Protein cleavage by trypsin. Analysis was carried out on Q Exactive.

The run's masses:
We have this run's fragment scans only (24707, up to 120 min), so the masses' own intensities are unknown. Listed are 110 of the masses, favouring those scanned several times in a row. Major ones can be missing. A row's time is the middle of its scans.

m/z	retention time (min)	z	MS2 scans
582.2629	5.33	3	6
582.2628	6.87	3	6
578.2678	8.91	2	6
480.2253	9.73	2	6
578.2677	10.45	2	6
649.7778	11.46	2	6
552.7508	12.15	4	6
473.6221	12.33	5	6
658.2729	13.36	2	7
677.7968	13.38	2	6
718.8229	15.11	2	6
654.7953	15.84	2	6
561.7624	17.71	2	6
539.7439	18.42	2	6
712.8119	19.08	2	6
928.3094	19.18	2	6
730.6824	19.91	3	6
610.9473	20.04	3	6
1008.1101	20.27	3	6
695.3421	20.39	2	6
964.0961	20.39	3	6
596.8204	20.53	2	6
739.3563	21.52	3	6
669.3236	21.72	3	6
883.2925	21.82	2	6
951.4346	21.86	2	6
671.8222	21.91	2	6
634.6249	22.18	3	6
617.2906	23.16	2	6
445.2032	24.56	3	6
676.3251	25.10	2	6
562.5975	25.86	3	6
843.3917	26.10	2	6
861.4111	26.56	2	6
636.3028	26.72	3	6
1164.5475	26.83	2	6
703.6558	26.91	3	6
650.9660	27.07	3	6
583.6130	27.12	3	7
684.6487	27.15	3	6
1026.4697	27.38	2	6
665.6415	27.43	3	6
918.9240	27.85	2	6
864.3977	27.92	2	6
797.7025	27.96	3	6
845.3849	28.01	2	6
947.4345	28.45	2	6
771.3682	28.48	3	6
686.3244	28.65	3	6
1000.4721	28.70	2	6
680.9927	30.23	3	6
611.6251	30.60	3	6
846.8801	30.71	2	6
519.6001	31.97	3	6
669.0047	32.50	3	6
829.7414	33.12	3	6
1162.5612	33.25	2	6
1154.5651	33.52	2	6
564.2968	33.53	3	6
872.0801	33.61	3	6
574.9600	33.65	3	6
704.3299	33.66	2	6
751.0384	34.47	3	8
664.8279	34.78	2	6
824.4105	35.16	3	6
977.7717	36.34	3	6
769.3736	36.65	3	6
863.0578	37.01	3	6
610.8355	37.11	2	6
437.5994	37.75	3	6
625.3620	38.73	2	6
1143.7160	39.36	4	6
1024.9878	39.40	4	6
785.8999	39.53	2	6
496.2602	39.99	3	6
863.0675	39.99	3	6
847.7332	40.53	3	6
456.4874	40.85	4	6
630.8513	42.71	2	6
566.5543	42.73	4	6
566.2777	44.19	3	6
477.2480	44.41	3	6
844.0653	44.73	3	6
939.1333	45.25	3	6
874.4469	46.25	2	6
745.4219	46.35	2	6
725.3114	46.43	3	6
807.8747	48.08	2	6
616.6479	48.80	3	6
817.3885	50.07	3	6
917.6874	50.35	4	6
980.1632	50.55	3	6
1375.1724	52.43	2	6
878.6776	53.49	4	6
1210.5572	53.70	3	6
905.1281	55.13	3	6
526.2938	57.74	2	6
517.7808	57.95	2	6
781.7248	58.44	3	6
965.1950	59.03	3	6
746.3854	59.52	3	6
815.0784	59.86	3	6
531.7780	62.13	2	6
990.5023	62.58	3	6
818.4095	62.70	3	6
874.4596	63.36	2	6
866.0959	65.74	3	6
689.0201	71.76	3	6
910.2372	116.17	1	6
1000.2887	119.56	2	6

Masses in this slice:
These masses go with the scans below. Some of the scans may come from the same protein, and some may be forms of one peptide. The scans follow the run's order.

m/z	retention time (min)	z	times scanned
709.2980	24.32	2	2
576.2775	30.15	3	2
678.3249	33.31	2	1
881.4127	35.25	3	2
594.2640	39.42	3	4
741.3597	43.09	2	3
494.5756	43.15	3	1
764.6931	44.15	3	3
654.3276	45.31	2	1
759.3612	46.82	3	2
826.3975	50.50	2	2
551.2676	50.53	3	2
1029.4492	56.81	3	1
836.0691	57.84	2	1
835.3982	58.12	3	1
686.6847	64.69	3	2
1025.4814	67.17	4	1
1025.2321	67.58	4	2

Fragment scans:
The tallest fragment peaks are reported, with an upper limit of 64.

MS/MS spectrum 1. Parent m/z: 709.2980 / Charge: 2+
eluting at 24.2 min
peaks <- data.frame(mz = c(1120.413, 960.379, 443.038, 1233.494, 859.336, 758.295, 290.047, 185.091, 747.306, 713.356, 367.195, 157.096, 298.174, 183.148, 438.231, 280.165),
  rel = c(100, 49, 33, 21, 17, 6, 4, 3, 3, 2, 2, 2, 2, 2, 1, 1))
Likeliest peptide: SPIC[+57.0215]TTC[+57.0215]C[+57.0215]AGYK (firm)
Annotated peaks: a2 157.096, b2 185.091, b3-H2O 280.165, b3 298.174, y3 367.195, y4 438.231, y6 758.295, y7 859.336, y8 960.379, y9 1120.413, y10 1233.494

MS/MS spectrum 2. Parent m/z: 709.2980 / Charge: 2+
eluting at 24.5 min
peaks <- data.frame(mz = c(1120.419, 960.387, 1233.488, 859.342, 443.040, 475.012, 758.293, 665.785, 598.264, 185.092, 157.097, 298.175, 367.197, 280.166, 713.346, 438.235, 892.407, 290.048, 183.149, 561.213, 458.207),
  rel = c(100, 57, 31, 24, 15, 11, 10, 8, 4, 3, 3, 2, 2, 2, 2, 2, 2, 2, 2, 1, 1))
The same precursor as scan 1 and at about the same time. The peaks in common include that scan's b2, b3, y3, y4, y6, y7, y8 and y9.
Likeliest peptide: SPIC[+57.0215]TTC[+57.0215]C[+57.0215]AGYK (firm)
Annotated peaks: a2 157.097, b2 185.092, b3-H2O 280.166, b3 298.175, y3 367.197, y4 438.235, b4 458.207, y5 598.264, y11 2+ 665.785, y6 758.293, y7 859.342, y8 960.387, y9 1120.419

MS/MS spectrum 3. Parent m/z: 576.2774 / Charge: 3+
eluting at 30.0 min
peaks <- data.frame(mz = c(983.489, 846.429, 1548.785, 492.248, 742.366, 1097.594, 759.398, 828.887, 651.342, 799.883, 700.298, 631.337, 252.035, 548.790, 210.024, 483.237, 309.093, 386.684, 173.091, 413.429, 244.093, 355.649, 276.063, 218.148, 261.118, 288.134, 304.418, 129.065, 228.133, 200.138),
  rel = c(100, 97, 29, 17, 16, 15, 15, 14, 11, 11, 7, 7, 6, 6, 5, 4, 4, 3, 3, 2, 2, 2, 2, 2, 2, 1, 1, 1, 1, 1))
Likeliest peptide: AGDC[+57.0215]NLIHSGAGENLAK (firm)
Annotated peaks: b2 129.065, y2-H2O 200.138, y2 218.148, internal NL 228.133, b3 244.093, internal DC[+57.0215] 276.063, y10-H2O 2+ 483.237, y10 2+ 492.248, y11 2+ 548.790, y6 631.337, y14 2+ 742.366, y8 759.398, y15 2+ 799.883, y9 846.429, y10 983.489

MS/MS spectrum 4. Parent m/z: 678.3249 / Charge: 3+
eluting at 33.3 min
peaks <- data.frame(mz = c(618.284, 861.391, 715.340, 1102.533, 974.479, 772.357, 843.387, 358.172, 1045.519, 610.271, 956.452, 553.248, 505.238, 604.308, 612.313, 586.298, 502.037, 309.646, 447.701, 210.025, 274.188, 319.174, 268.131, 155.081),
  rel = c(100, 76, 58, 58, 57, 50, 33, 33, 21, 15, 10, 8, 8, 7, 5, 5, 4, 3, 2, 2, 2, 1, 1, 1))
Likeliest peptide: STWNASQSDELPLNSDLR (tentative)
Annotated peaks: y10 2+ 586.298, y5 604.308

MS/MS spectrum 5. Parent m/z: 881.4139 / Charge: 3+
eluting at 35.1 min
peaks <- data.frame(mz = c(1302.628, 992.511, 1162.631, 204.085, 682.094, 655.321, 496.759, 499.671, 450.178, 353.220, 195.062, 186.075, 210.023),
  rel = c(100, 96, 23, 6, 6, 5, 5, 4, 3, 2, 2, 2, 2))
Likeliest peptide: unknown

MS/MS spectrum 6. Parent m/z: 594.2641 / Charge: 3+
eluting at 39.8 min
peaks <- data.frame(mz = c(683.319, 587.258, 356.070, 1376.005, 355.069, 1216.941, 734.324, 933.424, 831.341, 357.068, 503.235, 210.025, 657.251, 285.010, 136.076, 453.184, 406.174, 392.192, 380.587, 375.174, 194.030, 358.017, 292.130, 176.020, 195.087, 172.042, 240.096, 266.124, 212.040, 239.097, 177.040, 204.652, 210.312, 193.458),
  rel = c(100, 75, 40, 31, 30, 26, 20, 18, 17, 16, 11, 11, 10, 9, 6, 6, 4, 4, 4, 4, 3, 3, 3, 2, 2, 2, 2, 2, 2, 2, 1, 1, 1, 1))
Likeliest peptide: GHASYAFNSYYQNMK (firm)
Annotated peaks: Y immonium 136.076, b2 195.087, b3 266.124, internal YQ 292.130, y3-NH3 375.174, y3 392.192, internal YQN 406.174, b6 587.258, y5 683.319, b7 734.324, b8-NH3 831.341

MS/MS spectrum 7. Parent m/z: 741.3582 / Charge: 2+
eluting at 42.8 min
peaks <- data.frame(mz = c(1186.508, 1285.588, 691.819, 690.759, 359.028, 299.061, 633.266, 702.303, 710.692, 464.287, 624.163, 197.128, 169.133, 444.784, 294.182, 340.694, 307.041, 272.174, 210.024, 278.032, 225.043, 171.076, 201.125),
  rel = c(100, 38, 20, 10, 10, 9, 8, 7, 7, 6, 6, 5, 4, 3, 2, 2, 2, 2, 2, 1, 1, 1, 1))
Likeliest peptide: VPVTC[+57.0215]SC[+57.0215]VDGIFK (good)
Annotated peaks: a2 169.133, b2 197.128, internal VT 201.125, y2 294.182, y4 464.287, y12 2+ 691.819, y10 1186.508, y11 1285.588

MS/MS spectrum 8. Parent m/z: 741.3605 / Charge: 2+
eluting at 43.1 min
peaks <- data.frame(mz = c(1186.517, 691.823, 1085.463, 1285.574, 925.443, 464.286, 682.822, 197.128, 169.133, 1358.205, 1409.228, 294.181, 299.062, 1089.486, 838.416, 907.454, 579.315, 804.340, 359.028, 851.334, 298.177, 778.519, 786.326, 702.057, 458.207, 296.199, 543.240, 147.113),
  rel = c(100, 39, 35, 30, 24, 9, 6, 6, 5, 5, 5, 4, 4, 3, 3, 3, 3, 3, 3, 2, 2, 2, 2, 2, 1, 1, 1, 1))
Same precursor as scan 7 and at about the same time. The peaks in common include that scan's b2, y2, y4, y10, y11 and y12 2+.
Likeliest peptide: VPVTC[+57.0215]SC[+57.0215]VDGIFK (firm)
Annotated peaks: y1 147.113, a2 169.133, b2 197.128, y2 294.181, b3 296.199, internal PVT 298.177, internal PVTC[+57.0215] 458.207, y4 464.286, y9 2+ 543.240, y5 579.315, y12-H2O 2+ 682.822, y12 2+ 691.823, b7-H2O 786.326, b7 804.340, y7 838.416, y8 925.443, y9 1085.463, y10 1186.517, y11 1285.574

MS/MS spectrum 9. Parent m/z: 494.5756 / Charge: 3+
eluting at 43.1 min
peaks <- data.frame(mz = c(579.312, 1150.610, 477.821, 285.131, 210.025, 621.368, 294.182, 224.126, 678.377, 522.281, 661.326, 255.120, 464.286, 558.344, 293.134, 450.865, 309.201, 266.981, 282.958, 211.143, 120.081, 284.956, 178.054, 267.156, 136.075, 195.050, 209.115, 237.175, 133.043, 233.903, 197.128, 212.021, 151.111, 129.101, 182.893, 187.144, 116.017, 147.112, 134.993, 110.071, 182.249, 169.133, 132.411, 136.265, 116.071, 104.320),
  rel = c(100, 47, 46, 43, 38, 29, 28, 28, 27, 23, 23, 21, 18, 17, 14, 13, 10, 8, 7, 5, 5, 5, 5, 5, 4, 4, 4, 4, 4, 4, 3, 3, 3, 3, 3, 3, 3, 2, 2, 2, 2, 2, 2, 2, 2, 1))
The same neutral mass as scan 8, at another charge and at about the same time. The peaks in common include scan 8's b2, y1, y2, y4 and y5.
Likeliest peptide: VPVTC[+57.0215]SC[+57.0215]VDGIFK (firm)
Annotated peaks: F immonium 120.081, y1-H2O 129.101, C(cam) immonium 133.043, y1 147.112, a2 169.133, b2 197.128, y2 294.182, y4 464.286, y5 579.312, y6 678.377

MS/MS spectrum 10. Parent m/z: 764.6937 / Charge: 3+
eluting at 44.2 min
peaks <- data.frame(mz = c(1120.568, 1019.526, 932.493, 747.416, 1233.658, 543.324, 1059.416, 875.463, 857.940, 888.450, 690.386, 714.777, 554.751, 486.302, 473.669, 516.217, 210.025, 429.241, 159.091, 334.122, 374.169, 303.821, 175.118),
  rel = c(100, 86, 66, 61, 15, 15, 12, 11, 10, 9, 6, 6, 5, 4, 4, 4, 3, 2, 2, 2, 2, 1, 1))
Likeliest peptide: WM[+15.9949]NNC[+57.0215]HSLITSGQGFGPTIR (good)
Annotated peaks: W immonium 159.091, y1 175.118, b2 334.122, internal TSGQ 374.169, y8-H2O 2+ 429.241, b7 2+ 473.669, y4 486.302, y5 543.324, y6 690.386, y7 747.416, y8 875.463, y9 932.493, y10 1019.526, b8 1059.416, y11 1120.568, y12 1233.658

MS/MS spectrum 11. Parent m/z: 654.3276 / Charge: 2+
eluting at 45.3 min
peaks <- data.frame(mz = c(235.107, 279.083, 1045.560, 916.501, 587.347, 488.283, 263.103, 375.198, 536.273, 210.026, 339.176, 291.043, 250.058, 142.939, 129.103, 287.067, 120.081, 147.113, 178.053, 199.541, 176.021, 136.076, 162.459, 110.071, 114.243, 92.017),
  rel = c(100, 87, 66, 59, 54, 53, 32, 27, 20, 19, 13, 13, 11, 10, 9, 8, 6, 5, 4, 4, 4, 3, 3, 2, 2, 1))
Likeliest peptide: DFETDIVLGGNK (firm)
Annotated peaks: F immonium 120.081, y1-H2O 129.103, y1 147.113, a2 235.107, b2 263.103, y4 375.198, y5 488.283, y6 587.347, y9 916.501, y10 1045.560

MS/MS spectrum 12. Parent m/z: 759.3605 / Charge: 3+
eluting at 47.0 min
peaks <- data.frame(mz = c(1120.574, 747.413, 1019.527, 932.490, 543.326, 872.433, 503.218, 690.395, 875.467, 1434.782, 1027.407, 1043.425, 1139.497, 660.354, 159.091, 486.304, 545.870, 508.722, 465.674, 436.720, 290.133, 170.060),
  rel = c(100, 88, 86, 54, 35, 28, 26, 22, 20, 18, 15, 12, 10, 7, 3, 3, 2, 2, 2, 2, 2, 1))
Against scan 10, this peptide measures about 16.00 Da lighter. Shared peaks include scan 10's y4, y5, y6, y7, y8, y9, y10 and y11. Shifted by that mass, divided by the ion's charge: that scan's b7 2+ to 465.674, b8 to 1043.425.
Likeliest peptide: WMNNC[+57.0215]HSLITSGQGFGPTIR (firm)
Annotated peaks: W immonium 159.091, a2 290.133, b7 2+ 465.674, y4 486.304, y5 543.326, y6 690.395, y7 747.413, y8 875.467, y9 932.490, y10 1019.527, b8 1043.425, y11 1120.574

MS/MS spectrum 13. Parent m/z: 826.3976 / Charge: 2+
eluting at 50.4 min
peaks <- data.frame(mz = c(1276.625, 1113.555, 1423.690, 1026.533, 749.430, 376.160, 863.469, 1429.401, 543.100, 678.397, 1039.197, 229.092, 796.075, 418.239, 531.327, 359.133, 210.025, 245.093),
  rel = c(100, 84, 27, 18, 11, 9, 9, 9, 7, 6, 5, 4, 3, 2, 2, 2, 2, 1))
Likeliest peptide: NNFYSYNAFITAAR (firm)
Annotated peaks: b2 229.092, b3-NH3 359.133, b3 376.160, y4 418.239, y5 531.327, y6 678.397, y7 749.430, y8 863.469, y9 1026.533, y10 1113.555, y11 1276.625, y12 1423.690

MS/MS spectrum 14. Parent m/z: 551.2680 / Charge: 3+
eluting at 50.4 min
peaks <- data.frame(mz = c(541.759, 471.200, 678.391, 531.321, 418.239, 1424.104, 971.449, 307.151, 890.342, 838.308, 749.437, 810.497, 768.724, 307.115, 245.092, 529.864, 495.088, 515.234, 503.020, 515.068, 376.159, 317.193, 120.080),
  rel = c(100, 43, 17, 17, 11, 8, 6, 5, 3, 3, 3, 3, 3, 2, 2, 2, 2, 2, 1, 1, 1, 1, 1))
The same neutral mass as scan 13, at another charge and at about the same time. Shared peaks include that scan's b3, y4, y5, y6 and y7.
Likeliest peptide: NNFYSYNAFITAAR (good)
Annotated peaks: F immonium 120.080, y3 317.193, b3 376.159, y4 418.239, y5 531.321, y6 678.391, y7 749.437

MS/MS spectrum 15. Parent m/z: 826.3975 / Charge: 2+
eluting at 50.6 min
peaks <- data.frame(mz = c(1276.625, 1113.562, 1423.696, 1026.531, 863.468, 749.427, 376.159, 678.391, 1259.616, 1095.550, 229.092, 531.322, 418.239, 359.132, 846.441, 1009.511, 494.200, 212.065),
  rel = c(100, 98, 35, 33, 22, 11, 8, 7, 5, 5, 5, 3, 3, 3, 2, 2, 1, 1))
Same precursor as scan 13 and at about the same time. The peaks in common include scan 13's y5, y6, y7, y8, y9, y10, y11 and y12.
Likeliest peptide: NNFYSYNAFITAAR (firm)
Annotated peaks: b2-NH3 212.065, b2 229.092, b3-NH3 359.132, b3 376.159, y4 418.239, y5 531.322, y6 678.391, y7 749.427, y8-NH3 846.441, y8 863.468, y9-NH3 1009.511, y9 1026.531, y10-H2O 1095.550, y10 1113.562, y11 1276.625, y12 1423.696

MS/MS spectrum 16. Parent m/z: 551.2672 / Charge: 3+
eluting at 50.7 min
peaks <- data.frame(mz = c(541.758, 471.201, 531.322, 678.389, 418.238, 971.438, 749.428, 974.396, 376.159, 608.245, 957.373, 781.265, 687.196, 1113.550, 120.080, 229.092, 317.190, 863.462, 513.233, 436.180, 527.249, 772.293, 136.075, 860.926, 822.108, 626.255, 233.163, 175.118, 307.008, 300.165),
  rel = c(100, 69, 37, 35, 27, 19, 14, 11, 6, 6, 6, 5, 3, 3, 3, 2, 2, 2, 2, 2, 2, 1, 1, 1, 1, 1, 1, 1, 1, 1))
Same neutral mass as scan 15, in a different charge state and at about the same time. The peaks in common include scan 15's b2, b3, y4, y5, y6, y7 and y8.
Likeliest peptide: NNFYSYNAFITAAR (firm)
Annotated peaks: F immonium 120.080, Y immonium 136.075, y1 175.118, b2 229.092, y3-NH3 300.165, y3 317.190, b3 376.159, y4 418.238, internal SYNA 436.180, y5 531.322, b5-H2O 608.245, b5 626.255, y6 678.389, y7 749.428, b6-NH3 772.293, y8 863.462, b8-NH3 957.373, b8 974.396

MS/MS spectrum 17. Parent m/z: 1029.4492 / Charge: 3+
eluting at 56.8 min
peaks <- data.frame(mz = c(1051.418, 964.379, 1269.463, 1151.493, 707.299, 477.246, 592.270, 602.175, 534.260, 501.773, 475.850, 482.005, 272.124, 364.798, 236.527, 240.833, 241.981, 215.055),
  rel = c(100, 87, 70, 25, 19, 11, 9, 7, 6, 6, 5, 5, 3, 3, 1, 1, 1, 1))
Likeliest peptide: N[+0.9840]GVVYDTGLQITDIAQEGC[+57.0215]SPC[+57.0215]DDGSWK (good)
Annotated peaks: b3 272.124, y4 477.246, b5 534.260, y5 592.270, y6 707.299, y8 964.379, y9 1051.418

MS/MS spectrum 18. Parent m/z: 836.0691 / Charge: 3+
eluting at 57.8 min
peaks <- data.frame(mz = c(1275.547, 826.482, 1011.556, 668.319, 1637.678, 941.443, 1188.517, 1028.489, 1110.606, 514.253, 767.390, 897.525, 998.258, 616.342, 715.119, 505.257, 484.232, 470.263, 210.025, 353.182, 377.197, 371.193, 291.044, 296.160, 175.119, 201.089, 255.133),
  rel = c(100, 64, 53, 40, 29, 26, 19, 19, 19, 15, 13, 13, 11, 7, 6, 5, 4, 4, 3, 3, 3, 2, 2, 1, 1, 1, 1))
Likeliest peptide: EALGVPTSIDFVSC[+57.0215]SSSVYQAMR picked at isotope +2 (firm)
Annotated peaks: y1 175.119, b2 201.089, b3-H2O 296.160, b4-H2O 353.182, b4 371.193, y3 377.197, b5 470.263, y4 505.257, internal PTSID 514.253, y5 668.319, y6 767.390, y8 941.443, y9 1028.489, y10 1188.517, y11 1275.547

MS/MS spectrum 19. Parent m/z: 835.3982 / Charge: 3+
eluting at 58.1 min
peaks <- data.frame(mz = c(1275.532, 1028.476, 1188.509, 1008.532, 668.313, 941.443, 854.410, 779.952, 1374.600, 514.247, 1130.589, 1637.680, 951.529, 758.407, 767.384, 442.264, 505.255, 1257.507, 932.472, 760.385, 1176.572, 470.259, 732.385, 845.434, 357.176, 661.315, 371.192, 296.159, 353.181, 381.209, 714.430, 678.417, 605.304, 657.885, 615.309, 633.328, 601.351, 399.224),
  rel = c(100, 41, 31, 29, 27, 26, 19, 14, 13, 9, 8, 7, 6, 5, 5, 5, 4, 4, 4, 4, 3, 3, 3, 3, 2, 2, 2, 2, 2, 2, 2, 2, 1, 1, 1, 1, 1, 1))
Likeliest peptide: EALGVPTSIDFVSC[+57.0215]SSSVYQAMR (firm)
Annotated peaks: b3-H2O 296.159, b4-H2O 353.181, b4 371.192, internal PTSI 399.224, a5 442.264, b5 470.259, y4 505.255, internal PTSID 514.247, internal PTSIDF 661.315, y5 668.313, y6 767.384, y7 854.410, y8 941.443, y9 1028.476, y10 1188.509, y11-H2O 1257.507, y11 1275.532, y12 1374.600

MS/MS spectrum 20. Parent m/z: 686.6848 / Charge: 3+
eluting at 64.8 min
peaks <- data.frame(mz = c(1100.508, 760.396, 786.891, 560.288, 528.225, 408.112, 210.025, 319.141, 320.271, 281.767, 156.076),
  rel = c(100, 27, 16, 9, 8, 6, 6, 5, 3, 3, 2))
Likeliest peptide: VPDLSDLSSADVVSLLQYH (good)
Annotated peaks: y1 156.076, y2 319.141, internal PDLSD 528.225, y4 560.288, y6 760.396, b11 1100.508

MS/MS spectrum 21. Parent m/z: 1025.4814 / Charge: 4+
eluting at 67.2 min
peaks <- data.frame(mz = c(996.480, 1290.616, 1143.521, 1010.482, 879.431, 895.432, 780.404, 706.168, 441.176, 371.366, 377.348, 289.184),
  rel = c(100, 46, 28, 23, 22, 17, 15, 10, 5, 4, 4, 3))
Likeliest peptide: GLLHSDQQLSSGGSTDSIVNTYSSNSATFFTDFANAMVK picked at isotope +1 (tentative)
Annotated peaks: y7 780.404, b8 879.431, y8 895.432, y9 996.480, y11 1290.616

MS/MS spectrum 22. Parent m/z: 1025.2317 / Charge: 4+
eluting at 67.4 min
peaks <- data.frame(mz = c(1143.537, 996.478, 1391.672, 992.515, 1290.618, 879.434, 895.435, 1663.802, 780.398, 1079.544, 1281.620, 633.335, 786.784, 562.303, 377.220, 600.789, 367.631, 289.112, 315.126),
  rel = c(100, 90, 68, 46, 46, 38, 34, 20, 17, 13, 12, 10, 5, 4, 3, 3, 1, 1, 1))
Likeliest peptide: GLLHSDQQLSSGGSTDSIVNTYSSNSATFFTDFANAMVK (good)
Annotated peaks: internal SSN 289.112, y3 377.220, y5 562.303, y6 633.335, y7 780.398, b8 879.434, y8 895.435, b9 992.515, y9 996.478, b10 1079.544, y10 1143.537, y11 1290.618, y12 1391.672, y15 1663.802

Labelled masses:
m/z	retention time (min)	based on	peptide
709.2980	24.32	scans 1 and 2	SPIC[+57.0215]TTC[+57.0215]C[+57.0215]AGYK
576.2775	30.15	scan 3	AGDC[+57.0215]NLIHSGAGENLAK
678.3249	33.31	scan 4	STWNASQSDELPLNSDLR (only a guess)
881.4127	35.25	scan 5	unknown
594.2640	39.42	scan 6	GHASYAFNSYYQNMK
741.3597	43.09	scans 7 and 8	VPVTC[+57.0215]SC[+57.0215]VDGIFK
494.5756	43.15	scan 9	VPVTC[+57.0215]SC[+57.0215]VDGIFK
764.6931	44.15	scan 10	WM[+15.9949]NNC[+57.0215]HSLITSGQGFGPTIR
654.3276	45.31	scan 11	DFETDIVLGGNK
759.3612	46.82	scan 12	WMNNC[+57.0215]HSLITSGQGFGPTIR
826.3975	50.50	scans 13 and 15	NNFYSYNAFITAAR
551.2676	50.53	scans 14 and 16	NNFYSYNAFITAAR
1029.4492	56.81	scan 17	N[+0.9840]GVVYDTGLQITDIAQEGC[+57.0215]SPC[+57.0215]DDGSWK
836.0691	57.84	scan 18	EALGVPTSIDFVSC[+57.0215]SSSVYQAMR picked at isotope +2
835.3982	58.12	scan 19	EALGVPTSIDFVSC[+57.0215]SSSVYQAMR
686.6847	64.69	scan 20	VPDLSDLSSADVVSLLQYH
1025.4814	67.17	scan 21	GLLHSDQQLSSGGSTDSIVNTYSSNSATFFTDFANAMVK picked at isotope +1 (uncertain)
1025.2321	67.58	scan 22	GLLHSDQQLSSGGSTDSIVNTYSSNSATFFTDFANAMVK